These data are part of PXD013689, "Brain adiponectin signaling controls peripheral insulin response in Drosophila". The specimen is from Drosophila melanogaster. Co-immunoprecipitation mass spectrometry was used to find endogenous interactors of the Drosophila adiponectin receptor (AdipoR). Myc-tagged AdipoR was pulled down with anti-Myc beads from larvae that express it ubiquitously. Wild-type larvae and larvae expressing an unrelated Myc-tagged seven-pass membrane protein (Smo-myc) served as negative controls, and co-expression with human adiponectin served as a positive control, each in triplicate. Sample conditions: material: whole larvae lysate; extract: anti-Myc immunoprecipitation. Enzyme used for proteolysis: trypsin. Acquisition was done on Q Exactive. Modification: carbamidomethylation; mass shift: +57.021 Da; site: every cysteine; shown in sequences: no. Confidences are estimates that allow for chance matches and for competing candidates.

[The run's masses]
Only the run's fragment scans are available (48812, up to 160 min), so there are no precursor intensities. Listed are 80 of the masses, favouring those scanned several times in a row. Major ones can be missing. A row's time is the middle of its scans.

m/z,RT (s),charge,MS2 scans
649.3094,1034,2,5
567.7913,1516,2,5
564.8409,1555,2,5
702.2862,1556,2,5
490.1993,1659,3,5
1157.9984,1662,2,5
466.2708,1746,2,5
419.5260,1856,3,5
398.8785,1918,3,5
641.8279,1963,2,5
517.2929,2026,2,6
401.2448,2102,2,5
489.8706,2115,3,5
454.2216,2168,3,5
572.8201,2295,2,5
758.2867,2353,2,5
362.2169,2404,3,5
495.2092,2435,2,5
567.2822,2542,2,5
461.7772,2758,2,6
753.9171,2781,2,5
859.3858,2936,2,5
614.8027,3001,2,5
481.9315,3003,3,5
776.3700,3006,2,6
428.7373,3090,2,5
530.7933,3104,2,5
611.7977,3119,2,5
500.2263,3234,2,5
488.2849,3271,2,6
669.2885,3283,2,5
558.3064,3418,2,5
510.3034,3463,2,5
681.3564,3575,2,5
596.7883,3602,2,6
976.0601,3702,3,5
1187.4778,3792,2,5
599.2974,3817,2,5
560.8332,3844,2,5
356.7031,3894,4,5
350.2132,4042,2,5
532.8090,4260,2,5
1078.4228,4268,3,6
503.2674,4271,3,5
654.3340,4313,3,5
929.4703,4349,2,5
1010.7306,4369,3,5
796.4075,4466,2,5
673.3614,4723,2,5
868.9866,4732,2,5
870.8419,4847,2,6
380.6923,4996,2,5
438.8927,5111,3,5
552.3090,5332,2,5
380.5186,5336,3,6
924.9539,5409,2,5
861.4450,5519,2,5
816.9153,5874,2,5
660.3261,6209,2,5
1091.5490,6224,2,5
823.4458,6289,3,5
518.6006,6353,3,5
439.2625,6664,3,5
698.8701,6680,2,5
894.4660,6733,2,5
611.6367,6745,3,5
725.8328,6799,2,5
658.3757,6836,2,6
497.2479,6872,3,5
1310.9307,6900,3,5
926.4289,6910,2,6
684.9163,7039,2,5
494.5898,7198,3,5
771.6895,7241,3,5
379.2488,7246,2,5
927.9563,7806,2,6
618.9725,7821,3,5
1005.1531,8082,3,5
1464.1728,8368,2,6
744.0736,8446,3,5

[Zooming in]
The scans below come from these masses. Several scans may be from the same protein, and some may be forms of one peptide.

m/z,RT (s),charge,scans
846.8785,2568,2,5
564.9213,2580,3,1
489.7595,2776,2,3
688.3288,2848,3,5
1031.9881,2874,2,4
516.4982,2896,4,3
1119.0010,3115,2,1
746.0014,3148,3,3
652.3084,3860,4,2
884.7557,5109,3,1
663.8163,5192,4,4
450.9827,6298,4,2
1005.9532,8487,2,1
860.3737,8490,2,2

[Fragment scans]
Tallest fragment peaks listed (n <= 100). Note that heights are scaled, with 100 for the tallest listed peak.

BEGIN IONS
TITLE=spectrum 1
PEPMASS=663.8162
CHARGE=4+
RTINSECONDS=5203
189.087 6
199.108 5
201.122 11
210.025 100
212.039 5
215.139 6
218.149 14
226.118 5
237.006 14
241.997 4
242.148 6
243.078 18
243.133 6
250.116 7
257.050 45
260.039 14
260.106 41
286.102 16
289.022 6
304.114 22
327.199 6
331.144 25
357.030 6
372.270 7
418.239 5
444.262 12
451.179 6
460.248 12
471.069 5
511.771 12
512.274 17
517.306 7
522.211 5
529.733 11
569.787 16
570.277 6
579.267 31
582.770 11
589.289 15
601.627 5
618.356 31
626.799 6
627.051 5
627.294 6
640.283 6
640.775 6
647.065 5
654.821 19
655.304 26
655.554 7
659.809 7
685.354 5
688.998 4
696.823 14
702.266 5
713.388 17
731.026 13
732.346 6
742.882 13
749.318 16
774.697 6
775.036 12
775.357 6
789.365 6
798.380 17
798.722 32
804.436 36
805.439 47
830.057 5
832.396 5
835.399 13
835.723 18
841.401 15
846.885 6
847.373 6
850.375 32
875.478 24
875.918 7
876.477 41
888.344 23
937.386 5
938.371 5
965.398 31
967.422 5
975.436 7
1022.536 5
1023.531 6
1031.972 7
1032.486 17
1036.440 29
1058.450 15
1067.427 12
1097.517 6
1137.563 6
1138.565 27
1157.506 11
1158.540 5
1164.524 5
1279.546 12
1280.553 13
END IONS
Leading candidate: MQAMKLEKDNAIDKADTCENQAK
Chance of being right: 0.99
Close rivals: none close
Annotated peaks:
y2: 218.149
y4: 460.248
y5: 589.289
y6: 749.318
y7: 850.375
y8: 965.398
y9: 1036.440
y10: 1164.524
y10++: 582.770
y11: 1279.546
y11++: 640.283
y12++: 696.823
y13++: 732.346
y14++: 789.365
y15++: 846.885
y17++: 975.436
y18++: 1031.972
y19+++: 731.026
y20+++: 774.697
y21+++: 798.380
b2: 260.106
b3: 331.144
b7: 832.396
b16+++: 601.627
b18++: 1032.486
y2-NH3: 201.122
b2-NH3: 243.078
b6-H2O: 685.354
internal-AMKL: 444.262
y20+++ iso1: 775.036
y11 iso1: 1280.553

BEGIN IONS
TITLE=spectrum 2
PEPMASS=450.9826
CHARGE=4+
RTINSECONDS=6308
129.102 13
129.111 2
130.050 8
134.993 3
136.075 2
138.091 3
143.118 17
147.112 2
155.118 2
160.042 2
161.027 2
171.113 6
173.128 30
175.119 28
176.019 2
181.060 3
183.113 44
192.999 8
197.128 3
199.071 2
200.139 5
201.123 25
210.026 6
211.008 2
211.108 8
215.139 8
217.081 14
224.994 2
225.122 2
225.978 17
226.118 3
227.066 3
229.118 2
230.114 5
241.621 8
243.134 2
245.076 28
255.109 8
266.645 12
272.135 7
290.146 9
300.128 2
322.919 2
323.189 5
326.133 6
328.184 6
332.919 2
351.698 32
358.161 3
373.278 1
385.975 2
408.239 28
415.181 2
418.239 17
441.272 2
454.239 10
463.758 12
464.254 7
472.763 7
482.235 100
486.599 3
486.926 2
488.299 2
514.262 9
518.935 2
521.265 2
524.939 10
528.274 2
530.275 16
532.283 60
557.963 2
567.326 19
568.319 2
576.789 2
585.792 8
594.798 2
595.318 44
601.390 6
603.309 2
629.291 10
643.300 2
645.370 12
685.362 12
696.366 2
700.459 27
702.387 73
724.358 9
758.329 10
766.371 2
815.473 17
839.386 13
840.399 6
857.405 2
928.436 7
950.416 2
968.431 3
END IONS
Leading candidate: EVDRLEDELGINKDR
Chance of being right: 0.99
Close rivals: none close
Annotated peaks:
y1: 175.119
y2: 290.146
y3: 418.239
y4: 532.283
y4++: 266.645
y5: 645.370
y5++: 323.189
y6: 702.387
y6++: 351.698
y7: 815.473
y7++: 408.239
y8++: 472.763
y9++: 530.275
y10++: 594.798
y12+++: 486.599
y13+++: 524.939
y14+++: 557.963
b2: 229.118
b7: 857.405
y2-H2O: 272.135
y6-NH3: 685.362
y8-H2O++: 463.758
y8-NH3++: 464.254
y9-H2O++: 521.265
y10-H2O++: 585.792
b2-H2O: 211.108
b3-H2O: 326.133
b4-H2O: 482.235
b4-H2O++: 241.621
b5-H2O: 595.318
b6-H2O: 724.358
b7-H2O: 839.386
b8-H2O: 968.431
a2: 201.123
internal-LG-CO: 143.118
internal-LG: 171.113
internal-LE-CO: 215.139
internal-ED-CO: 217.081
internal-LE-H2O: 225.122
internal-ED-H2O: 227.066
internal-LE: 243.134
internal-ED: 245.076
internal-LED: 358.161
internal-DELG: 415.181
internal-DRLE: 514.262

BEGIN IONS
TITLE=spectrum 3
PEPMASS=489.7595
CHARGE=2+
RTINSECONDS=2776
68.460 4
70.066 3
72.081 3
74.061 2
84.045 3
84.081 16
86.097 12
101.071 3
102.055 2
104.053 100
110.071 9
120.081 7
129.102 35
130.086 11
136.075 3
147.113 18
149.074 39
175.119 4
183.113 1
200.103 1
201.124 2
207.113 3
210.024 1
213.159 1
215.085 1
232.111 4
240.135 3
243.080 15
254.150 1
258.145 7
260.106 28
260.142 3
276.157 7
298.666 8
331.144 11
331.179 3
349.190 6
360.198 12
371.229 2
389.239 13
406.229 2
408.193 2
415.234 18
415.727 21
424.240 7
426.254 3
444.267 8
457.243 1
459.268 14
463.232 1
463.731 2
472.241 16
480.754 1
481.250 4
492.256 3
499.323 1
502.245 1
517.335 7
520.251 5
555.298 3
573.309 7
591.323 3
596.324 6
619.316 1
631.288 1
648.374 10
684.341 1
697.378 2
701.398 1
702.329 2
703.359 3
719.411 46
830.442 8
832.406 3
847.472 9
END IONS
Compared with scan 1, the neutral mass is about 1673.73 Da lighter. The peaks in common include that scan's b2, b3 and b7.
Leading candidate: MQAMKLEK
Chance of being right: 0.99
Close rivals: none close
Annotated peaks:
y1: 147.113
y2: 276.157
y3: 389.239
y4: 517.335
y5: 648.374
y6: 719.411
y7: 847.472
y7++: 424.240
b2: 260.106
b3: 331.144
b6: 703.359
b7: 832.406
y1-H2O: 129.102
y1-NH3: 130.086
y2-H2O: 258.145
y3-H2O: 371.229
y4-H2O: 499.323
y6-H2O: 701.398
y7-NH3: 830.442
y7-H2O++: 415.234
y7-NH3++: 415.727
b2-NH3: 243.080
b7-NH3++: 408.193
a2: 232.111
prec-H2O++: 480.754
prec-NH3++: 481.250
internal-QA: 200.103
internal-MK: 260.142
internal-AMK: 331.179
internal-AMKL: 444.267
immonium E-H2O: 84.045
immonium K-NH3: 84.081
immonium L/I: 86.097
immonium Q: 101.071
immonium E: 102.055
immonium M: 104.053

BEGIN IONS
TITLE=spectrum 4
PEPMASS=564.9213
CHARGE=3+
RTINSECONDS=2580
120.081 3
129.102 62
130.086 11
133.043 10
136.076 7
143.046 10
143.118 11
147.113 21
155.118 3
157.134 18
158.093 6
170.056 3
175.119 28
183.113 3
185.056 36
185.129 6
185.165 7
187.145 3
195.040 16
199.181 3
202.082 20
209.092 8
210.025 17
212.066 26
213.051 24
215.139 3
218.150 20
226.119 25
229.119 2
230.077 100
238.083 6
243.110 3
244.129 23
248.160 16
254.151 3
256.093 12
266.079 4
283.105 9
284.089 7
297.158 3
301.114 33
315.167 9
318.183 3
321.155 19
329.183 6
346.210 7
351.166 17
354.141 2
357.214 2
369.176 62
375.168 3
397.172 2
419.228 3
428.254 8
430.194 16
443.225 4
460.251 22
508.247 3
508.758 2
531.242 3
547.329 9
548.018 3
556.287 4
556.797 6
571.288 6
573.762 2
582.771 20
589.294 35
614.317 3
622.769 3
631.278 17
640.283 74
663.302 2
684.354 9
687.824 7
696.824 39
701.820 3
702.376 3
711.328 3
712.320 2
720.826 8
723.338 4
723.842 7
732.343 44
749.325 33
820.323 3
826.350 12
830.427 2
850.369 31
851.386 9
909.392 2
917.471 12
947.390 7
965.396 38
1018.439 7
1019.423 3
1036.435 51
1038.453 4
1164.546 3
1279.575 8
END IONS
Relative to scan 1, the neutral mass is about 959.49 Da lighter. The peaks in common include that scan's y6, y7, y8, y9, y10++, y11++, y12++ and y13++.
Leading candidate: DNAIDKADTCENQAK
Chance of being right: 0.99
Close rivals: none close
Annotated peaks:
y1: 147.113
y2: 218.150
y3: 346.210
y4: 460.251
y5: 589.294
y6: 749.325
y6++: 375.168
y7: 850.369
y8: 965.396
y9: 1036.435
y10++: 582.771
y11++: 640.283
y12++: 696.824
y13++: 732.343
b2: 230.077
b3: 301.114
y1-H2O: 129.102
y1-NH3: 130.086
y3-NH3: 329.183
y4-NH3: 443.225
y5-H2O: 571.288
y8-H2O: 947.390
y10-H2O++: 573.762
y11-H2O++: 631.278
y12-H2O++: 687.824
y13-H2O++: 723.338
b2-H2O: 212.066
b2-NH3: 213.051
b3-H2O: 283.105
b3-NH3: 284.089
b4-NH3: 397.172
b7-NH3: 711.328
b8-NH3: 826.350
a2: 202.082
internal-AI-CO: 157.134
internal-AI: 185.129
internal-ID: 229.119
internal-NQ: 243.110
internal-DK: 244.129
internal-DKA: 315.167
internal-IDK: 357.214
internal-AIDK: 428.254
internal-DKAD: 430.194
immonium C(cam): 133.043

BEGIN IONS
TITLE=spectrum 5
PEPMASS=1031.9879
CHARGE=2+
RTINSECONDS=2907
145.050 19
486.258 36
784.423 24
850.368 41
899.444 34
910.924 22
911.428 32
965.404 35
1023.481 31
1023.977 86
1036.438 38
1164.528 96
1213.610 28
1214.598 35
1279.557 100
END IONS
Compared with scan 4, this peptide measures about 370.22 Da heavier. The peaks in common include that scan's y7, y8 and y9.
Leading candidate: LEKDNAIDKADTCENQAK
Chance of being right: 0.90
Close rivals: none close
Annotated peaks:
y7: 850.368
y8: 965.404
y9: 1036.438
y10: 1164.528
y11: 1279.557
y16++: 910.924
b4: 486.258
b7: 784.423
b8: 899.444
b11: 1213.610
prec-NH3++: 1023.481
y16++ iso1: 911.428

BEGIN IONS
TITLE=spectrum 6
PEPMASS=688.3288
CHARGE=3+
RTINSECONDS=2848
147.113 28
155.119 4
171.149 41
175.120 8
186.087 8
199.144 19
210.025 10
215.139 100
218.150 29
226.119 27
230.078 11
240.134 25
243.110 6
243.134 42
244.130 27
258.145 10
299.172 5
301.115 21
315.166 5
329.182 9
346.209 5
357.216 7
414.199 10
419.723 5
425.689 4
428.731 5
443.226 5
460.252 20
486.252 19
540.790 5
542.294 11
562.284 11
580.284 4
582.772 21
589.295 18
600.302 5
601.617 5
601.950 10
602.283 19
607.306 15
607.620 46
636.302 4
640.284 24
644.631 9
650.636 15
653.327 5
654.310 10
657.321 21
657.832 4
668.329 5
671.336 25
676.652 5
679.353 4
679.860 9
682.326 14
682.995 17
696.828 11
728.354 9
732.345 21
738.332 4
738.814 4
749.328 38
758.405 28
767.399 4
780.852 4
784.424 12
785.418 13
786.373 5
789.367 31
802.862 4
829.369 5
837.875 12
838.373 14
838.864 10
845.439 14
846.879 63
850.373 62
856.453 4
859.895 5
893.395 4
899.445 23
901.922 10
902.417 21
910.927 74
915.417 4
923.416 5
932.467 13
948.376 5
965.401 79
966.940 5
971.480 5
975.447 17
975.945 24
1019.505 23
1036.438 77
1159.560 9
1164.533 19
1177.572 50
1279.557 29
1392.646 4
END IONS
Same neutral mass as scan 5, at another charge. Recurring here: that scan's b7, b8, y7, y8, y9, y10, y11 and y16++.
Leading candidate: LEKDNAIDKADTCENQAK
Chance of being right: 0.99
Close rivals: none close
Annotated peaks:
y1: 147.113
y2: 218.150
y3: 346.209
y4: 460.252
y5: 589.295
y6: 749.328
y7: 850.373
y7++: 425.689
y8: 965.401
y9: 1036.438
y10: 1164.533
y10++: 582.772
y11: 1279.557
y11++: 640.284
y12: 1392.646
y12++: 696.828
y13++: 732.345
y14++: 789.367
y15++: 846.879
y16++: 910.927
y16+++: 607.620
y17++: 975.447
y17+++: 650.636
b2: 243.134
b4: 486.252
b5: 600.302
b6: 671.336
b7: 784.424
b8: 899.445
b11++: 607.306
b12++: 657.832
b16++: 923.416
y3-NH3: 329.182
y4-NH3: 443.226
y8-NH3: 948.376
y14-NH3++: 780.852
y15-H2O++: 837.875
y15-NH3++: 838.373
y16-H2O++: 901.922
y16-NH3++: 902.417
y17-NH3++: 966.940
b6-H2O: 653.327
b6-NH3: 654.310
b7-NH3: 767.399
b10-H2O++: 540.790
a2: 215.139
prec-H2O+++: 682.326
internal-NA: 186.087
internal-DN: 230.078
internal-EK-H2O: 240.134
internal-NQ: 243.110
internal-KD: 244.130
internal-EK: 258.145
internal-NAI: 299.172
internal-DNA: 301.115
internal-DKA: 315.166
internal-IDK: 357.216
internal-DNAI: 414.199
y17++ iso1: 975.945

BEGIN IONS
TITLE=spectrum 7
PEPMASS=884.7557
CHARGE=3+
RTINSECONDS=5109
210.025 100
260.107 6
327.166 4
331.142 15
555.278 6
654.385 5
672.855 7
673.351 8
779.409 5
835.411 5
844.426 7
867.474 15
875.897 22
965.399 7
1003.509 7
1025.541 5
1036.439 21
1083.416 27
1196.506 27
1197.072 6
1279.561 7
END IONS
The same neutral mass as scan 1, at another charge, but 2 min earlier. Shared peaks include scan 1's b2, b3, y8, y9 and y11.
Leading candidate: MQAMKLEKDNAIDKADTCENQAK
Chance of being right: 0.60
Close rivals: none close
Annotated peaks:
y8: 965.399
y9: 1036.439
y11: 1279.561
y21++: 1197.072
b2: 260.107
b3: 331.142
b15++: 844.426
b15-H2O++: 835.411

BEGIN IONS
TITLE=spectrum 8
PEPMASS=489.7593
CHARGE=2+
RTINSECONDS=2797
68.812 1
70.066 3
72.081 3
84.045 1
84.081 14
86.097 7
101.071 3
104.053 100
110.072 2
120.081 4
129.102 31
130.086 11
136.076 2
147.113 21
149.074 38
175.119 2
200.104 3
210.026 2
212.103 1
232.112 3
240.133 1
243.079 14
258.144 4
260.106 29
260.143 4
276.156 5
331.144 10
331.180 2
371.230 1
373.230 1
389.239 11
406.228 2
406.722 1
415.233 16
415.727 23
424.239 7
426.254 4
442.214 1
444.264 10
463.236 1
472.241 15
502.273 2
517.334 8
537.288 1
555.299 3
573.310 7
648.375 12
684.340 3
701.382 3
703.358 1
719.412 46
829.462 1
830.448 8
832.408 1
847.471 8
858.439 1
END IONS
Same precursor as scan 3 and at about the same time. The peaks in common include scan 3's y1, y2, y3, y4, y5, y6, y7 and y7++.
Leading candidate: MQAMKLEK
Chance of being right: 0.99
Close rivals: none close
Annotated peaks:
y1: 147.113
y2: 276.156
y3: 389.239
y4: 517.334
y5: 648.375
y6: 719.412
y7: 847.471
y7++: 424.239
b2: 260.106
b3: 331.144
b6: 703.358
b7: 832.408
y1-H2O: 129.102
y1-NH3: 130.086
y2-H2O: 258.144
y3-H2O: 371.230
y7-H2O: 829.462
y7-NH3: 830.448
y7-H2O++: 415.233
y7-NH3++: 415.727
b2-NH3: 243.079
a2: 232.112
internal-QA: 200.104
internal-MK: 260.143
internal-AMK: 331.180
internal-MKL: 373.230
internal-AMKL: 444.264
internal-MKLE: 502.273
immonium E-H2O: 84.045
immonium K-NH3: 84.081
immonium L/I: 86.097
immonium Q: 101.071
immonium M: 104.053

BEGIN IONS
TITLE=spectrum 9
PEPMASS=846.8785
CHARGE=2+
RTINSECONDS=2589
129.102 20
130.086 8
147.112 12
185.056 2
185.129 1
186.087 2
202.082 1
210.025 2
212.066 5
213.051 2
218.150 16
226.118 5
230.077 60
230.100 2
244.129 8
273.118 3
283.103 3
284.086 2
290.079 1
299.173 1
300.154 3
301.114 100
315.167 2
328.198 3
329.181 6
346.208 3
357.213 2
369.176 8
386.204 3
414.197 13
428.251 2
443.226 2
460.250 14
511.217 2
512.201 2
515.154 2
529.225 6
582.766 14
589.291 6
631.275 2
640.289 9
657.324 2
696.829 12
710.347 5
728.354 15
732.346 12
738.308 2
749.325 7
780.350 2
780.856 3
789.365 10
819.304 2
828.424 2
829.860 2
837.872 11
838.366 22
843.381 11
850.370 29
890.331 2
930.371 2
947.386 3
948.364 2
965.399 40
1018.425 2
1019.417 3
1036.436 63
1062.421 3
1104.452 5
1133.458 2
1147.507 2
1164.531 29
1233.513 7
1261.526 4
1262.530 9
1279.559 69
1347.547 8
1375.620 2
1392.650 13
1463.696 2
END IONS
Same neutral mass as scan 4, at another charge and at about the same time. The peaks in common include scan 4's y6, y7, y8, y9, y10++, y11++, y12++ and y13++.
Leading candidate: DNAIDKADTCENQAK
Chance of being right: 0.99
Close rivals: none close
Annotated peaks:
y1: 147.112
y2: 218.150
y3: 346.208
y4: 460.250
y5: 589.291
y6: 749.325
y7: 850.370
y8: 965.399
y9: 1036.436
y10: 1164.531
y10++: 582.766
y11: 1279.559
y11++: 640.289
y12: 1392.650
y12++: 696.829
y13++: 732.346
y14++: 789.365
b2: 230.077
b3: 301.114
b4: 414.197
b5: 529.225
b6: 657.324
b7: 728.354
b8: 843.381
b10: 1104.452
b11: 1233.513
b12: 1347.547
b13++: 738.308
y1-H2O: 129.102
y1-NH3: 130.086
y3-H2O: 328.198
y3-NH3: 329.181
y4-NH3: 443.226
y8-H2O: 947.386
y8-NH3: 948.364
y9-H2O: 1018.425
y9-NH3: 1019.417
y10-NH3: 1147.507
y11-NH3: 1262.530
y11-H2O++: 631.275
y12-NH3: 1375.620
y14-H2O++: 780.350
y14-NH3++: 780.856
b2-H2O: 212.066
b2-NH3: 213.051
b3-H2O: 283.103
b3-NH3: 284.086
b5-H2O: 511.217
b5-NH3: 512.201
b7-H2O: 710.347
a2: 202.082
a3: 273.118
a4: 386.204
prec-H2O++: 837.872
prec-NH3++: 838.366
internal-AI: 185.129
internal-NA: 186.087
internal-DK: 244.129
internal-CE: 290.079
internal-NAI: 299.173
internal-AID: 300.154
internal-DKA: 315.167
internal-IDK: 357.213
internal-AIDK: 428.251

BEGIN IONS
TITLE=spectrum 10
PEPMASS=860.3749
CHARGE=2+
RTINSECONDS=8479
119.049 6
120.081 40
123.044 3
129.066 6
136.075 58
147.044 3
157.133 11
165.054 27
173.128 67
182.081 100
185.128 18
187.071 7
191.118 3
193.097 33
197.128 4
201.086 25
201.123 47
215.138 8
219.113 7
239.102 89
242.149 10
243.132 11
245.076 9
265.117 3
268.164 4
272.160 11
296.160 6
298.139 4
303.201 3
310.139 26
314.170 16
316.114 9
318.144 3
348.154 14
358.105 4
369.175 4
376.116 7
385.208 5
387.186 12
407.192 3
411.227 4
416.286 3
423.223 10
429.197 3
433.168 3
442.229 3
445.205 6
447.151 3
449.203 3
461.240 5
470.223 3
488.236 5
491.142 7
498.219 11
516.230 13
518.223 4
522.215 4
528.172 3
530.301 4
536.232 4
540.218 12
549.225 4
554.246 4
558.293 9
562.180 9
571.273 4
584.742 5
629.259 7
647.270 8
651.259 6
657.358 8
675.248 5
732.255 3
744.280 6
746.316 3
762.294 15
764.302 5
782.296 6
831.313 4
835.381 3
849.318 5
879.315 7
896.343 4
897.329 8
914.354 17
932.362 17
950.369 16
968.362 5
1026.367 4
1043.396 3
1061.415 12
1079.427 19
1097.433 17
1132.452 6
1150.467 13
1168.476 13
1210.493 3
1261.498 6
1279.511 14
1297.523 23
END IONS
Leading candidate: SLADEMDSTFAELAGY
Chance of being right: 0.99
Close rivals: none close
Annotated peaks:
y1: 182.081
y2: 239.102
y3: 310.139
y4: 423.223
b2: 201.123
b3: 272.160
b4: 387.186
b5: 516.230
b6: 647.270
b7: 762.294
b8: 849.318
b9: 950.369
b10: 1097.433
b11: 1168.476
b12: 1297.523
b4-H2O: 369.175
b5-H2O: 498.219
b6-H2O: 629.259
b7-H2O: 744.280
b8-H2O: 831.313
b9-H2O: 932.362
b10-H2O: 1079.427
b11-H2O: 1150.467
b12-H2O: 1279.511
a2: 173.128
a5: 488.236
internal-AG: 129.066
internal-LA-CO: 157.133
internal-LA: 185.128
internal-AD: 187.071
internal-FA-CO: 191.118
internal-AE: 201.086
internal-EL-CO: 215.138
internal-FA: 219.113
internal-LAG: 242.149
internal-EL: 243.132
internal-DE: 245.076
internal-AEL-H2O: 296.160
internal-AEL: 314.170
internal-ADE: 316.114
internal-FAE: 348.154
internal-DEM-H2O: 358.105
internal-DEM: 376.116
internal-AELA: 385.208
internal-STFA: 407.192
internal-LADE: 429.197
internal-ADEM: 447.151
internal-TFAE: 449.203
internal-FAEL: 461.240
internal-DEMD: 491.142
immonium F: 120.081
immonium Y: 136.075

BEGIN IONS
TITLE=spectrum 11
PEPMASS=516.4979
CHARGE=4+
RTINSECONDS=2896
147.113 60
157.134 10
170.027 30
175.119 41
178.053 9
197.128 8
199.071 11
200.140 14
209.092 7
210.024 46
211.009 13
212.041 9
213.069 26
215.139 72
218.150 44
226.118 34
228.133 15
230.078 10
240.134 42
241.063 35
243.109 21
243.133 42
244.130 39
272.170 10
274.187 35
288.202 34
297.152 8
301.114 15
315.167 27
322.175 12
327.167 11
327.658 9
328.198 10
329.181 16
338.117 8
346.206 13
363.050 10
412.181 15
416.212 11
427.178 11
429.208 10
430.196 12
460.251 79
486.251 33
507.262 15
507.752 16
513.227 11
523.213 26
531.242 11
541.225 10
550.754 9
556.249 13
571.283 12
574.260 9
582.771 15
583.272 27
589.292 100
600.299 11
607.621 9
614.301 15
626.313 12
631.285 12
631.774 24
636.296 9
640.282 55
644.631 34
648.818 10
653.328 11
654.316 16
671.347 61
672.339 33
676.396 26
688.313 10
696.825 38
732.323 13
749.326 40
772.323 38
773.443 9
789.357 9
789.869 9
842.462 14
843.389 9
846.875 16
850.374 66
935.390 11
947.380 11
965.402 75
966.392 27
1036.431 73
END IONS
The same neutral mass as scan 5, in a different charge state and at about the same time. Recurring here: scan 5's b4, y7, y8 and y9.
Leading candidate: LEKDNAIDKADTCENQAK
Chance of being right: 0.99
Close rivals: none close
Annotated peaks:
y1: 147.113
y2: 218.150
y3: 346.206
y4: 460.251
y5: 589.292
y6: 749.326
y7: 850.374
y8: 965.402
y9: 1036.431
y10++: 582.771
y11++: 640.282
y12++: 696.825
y14++: 789.357
y15++: 846.875
y16+++: 607.621
b2: 243.133
b4: 486.251
b5: 600.299
b6: 671.347
y2-H2O: 200.140
y3-H2O: 328.198
y3-NH3: 329.181
y5-H2O: 571.283
y8-H2O: 947.380
y10-NH3++: 574.260
y11-H2O++: 631.285
y11-NH3++: 631.774
y12-NH3++: 688.313
b5-NH3: 583.272
b6-H2O: 653.328
b6-NH3: 654.316
b6-H2O++: 327.167
b6-NH3++: 327.658
b12-H2O++: 648.818
a2: 215.139
internal-DN: 230.078
internal-NQ: 243.109
internal-KD: 244.130
internal-DNA: 301.114
internal-DKA: 315.167
internal-KADT: 416.212
internal-KDNA: 429.208
internal-DKAD: 430.196

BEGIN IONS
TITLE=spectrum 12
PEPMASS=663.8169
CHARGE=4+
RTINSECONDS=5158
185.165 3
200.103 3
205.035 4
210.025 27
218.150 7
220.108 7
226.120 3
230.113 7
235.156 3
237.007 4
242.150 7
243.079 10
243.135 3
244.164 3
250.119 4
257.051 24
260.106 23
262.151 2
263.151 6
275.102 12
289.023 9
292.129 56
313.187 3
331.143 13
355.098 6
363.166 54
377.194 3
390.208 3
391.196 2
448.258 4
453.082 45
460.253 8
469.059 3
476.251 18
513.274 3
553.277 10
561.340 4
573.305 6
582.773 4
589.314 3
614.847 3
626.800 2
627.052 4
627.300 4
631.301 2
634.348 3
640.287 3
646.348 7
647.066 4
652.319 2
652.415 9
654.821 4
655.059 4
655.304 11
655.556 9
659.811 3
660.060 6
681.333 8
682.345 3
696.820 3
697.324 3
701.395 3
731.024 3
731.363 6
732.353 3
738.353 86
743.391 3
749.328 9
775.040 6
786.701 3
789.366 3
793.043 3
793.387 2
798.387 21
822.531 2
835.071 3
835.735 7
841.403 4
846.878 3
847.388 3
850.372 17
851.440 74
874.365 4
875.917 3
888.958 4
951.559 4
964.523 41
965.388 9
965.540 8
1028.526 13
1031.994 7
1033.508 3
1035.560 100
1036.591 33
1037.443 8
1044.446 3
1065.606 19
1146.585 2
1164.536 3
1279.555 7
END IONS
The same precursor as scan 1. Shared peaks include scan 1's y11++, y12++, y13++, y14++, y15++, y18++, y19+++ and y21+++.
Leading candidate: MQAMKLEKDNAIDKADTCENQAK
Chance of being right: 0.90
Close rivals: none close
Annotated peaks:
y2: 218.150
y4: 460.253
y6: 749.328
y7: 850.372
y8: 965.388
y10: 1164.536
y10++: 582.773
y11: 1279.555
y11++: 640.287
y12++: 696.820
y13++: 732.353
y14++: 789.366
y15++: 846.878
y18++: 1031.994
y19+++: 731.024
y21+++: 798.387
b2: 260.106
b3: 331.143
b2-NH3: 243.079
y12++ iso1: 697.324
y19+++ iso1: 731.363
y15++ iso1: 847.388

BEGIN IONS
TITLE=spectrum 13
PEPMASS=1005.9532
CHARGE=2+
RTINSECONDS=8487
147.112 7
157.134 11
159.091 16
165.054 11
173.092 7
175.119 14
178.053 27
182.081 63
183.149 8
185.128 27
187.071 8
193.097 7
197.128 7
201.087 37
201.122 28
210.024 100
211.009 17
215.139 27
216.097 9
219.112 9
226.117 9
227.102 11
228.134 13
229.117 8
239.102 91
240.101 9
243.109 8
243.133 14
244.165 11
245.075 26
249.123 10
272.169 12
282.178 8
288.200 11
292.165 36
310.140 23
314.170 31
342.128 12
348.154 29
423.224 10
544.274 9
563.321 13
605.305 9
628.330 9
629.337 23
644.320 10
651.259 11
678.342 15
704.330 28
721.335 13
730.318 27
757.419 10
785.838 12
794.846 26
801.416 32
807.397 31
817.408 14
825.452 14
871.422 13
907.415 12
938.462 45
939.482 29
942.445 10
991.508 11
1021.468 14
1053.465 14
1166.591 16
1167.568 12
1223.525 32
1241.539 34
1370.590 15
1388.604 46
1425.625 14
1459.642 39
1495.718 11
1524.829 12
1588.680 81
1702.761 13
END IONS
Against scan 10, the neutral mass is about 291.16 Da heavier. Shared peaks include scan 10's y1, y2, y3 and y4. Moved by the same mass: that scan's b3 to 563.321 (b5 here), b4 to 678.342 (b6 here), b5 to 807.397 (b7 here), b7 to 1053.465 (b9 here), b9 to 1241.539 (b11 here).
Leading candidate: YKSLADEMDSTFAELAGY
Chance of being right: 0.99
Close rivals: none close
Annotated peaks:
y1: 182.081
y2: 239.102
y3: 310.140
y4: 423.224
y8: 871.422
b2: 292.165
b5: 563.321
b6: 678.342
b7: 807.397
b9: 1053.465
b11: 1241.539
b12: 1388.604
b13: 1459.642
b13++: 730.318
b14: 1588.680
b14++: 794.846
b11-H2O: 1223.525
b12-H2O: 1370.590
b14-H2O++: 785.838
internal-AEL: 314.170
internal-FAE: 348.154

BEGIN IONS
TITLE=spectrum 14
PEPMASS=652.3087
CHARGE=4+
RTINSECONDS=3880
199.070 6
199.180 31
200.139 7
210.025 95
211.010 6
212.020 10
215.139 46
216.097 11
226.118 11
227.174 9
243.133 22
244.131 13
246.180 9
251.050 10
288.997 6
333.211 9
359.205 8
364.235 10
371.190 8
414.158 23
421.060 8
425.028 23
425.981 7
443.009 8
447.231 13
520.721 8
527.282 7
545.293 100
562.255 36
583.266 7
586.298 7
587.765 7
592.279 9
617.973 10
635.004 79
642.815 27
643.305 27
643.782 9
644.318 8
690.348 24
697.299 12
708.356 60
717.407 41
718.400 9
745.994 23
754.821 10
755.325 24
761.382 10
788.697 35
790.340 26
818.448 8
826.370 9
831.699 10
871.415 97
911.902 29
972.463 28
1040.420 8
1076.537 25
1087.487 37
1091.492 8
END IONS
Relative to scan 6, this peptide measures about 543.24 Da heavier. The peaks in common include that scan's b2. Shifted by that mass, divided by the ion's charge: that scan's y1 to 690.348 (y6 here), y2 to 761.382 (y7 here), y7++ to 697.299 (y12++ here), y11++ to 911.902 (y16++ here), y16+++ to 788.697 (y21+++ here).
Leading candidate: LEKDNAIDKADTCENQAKDANSR
Chance of being right: 0.99
Close rivals: none close
Annotated peaks:
y4: 447.231
y5: 562.255
y6: 690.348
y7: 761.382
y12++: 697.299
y13++: 754.821
y14++: 790.340
y16++: 911.902
y20+++: 745.994
y21+++: 788.697
y22+++: 831.699
b2: 243.133
b5-NH3: 583.266
a2: 215.139

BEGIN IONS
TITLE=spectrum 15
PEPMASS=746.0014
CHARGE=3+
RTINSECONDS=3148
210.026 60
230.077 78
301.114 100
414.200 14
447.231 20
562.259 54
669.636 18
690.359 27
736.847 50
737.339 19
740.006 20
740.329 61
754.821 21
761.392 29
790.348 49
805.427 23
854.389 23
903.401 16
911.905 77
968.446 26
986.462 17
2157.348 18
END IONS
Compared with scan 14, this peptide measures about 370.22 Da lighter. Recurring here: that scan's y4, y5, y6, y7, y13++, y14++ and y16++.
Leading candidate: DNAIDKADTCENQAKDANSR
Chance of being right: 0.99
Close rivals: none close
Annotated peaks:
y4: 447.231
y5: 562.259
y6: 690.359
y7: 761.392
y13++: 754.821
y14++: 790.348
y15++: 854.389
y16++: 911.905
y17++: 968.446
b2: 230.077
b3: 301.114
b4: 414.200
y9-NH3: 986.462
y16-NH3++: 903.401
prec-H2O+++: 740.006
prec-NH3+++: 740.329

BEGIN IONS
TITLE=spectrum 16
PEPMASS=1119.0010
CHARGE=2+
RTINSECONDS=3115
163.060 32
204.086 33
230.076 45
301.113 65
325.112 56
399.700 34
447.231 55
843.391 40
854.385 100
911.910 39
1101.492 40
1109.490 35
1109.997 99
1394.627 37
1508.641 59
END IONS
Leading candidate: DNAIDKADTCENQAKDANSR with an M+1 precursor
Chance of being right: 0.90
Close rivals: none close
Annotated peaks:
y4: 447.231
y13: 1508.641
y15++: 854.385
y16++: 911.910
b2: 230.076
b3: 301.113
b8: 843.391
prec-H2O++: 1109.490
prec-NH3++: 1109.997

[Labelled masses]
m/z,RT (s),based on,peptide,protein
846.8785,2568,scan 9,DNAIDKADTCENQAK,Tm2
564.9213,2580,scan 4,DNAIDKADTCENQAK,Tm2
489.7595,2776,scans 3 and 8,MQAMKLEK,Tm2
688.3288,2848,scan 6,LEKDNAIDKADTCENQAK,Tm2
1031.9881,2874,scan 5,LEKDNAIDKADTCENQAK,Tm2
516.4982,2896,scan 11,LEKDNAIDKADTCENQAK,Tm2
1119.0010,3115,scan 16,DNAIDKADTCENQAKDANSR with an M+1 precursor,Tm2
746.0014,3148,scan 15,DNAIDKADTCENQAKDANSR,Tm2
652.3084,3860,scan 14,LEKDNAIDKADTCENQAKDANSR,Tm2
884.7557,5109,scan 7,MQAMKLEKDNAIDKADTCENQAK (uncertain),"Tm2, if the peptide is right"
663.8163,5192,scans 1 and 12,MQAMKLEKDNAIDKADTCENQAK,Tm2
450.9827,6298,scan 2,EVDRLEDELGINKDR,a variant or close relative of Tm2
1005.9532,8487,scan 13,YKSLADEMDSTFAELAGY,a variant or close relative of Tm2
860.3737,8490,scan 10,SLADEMDSTFAELAGY,a variant or close relative of Tm2

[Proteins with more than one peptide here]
- Scans 1, 2, 3, 4, 5, 6, 8, 9, 10, 11, 12, 13, 14, 15 and 16: 9 peptides of Tropomyosin-2 (Tm2, P09491) or of its close relatives. Scan 7 may belong here too.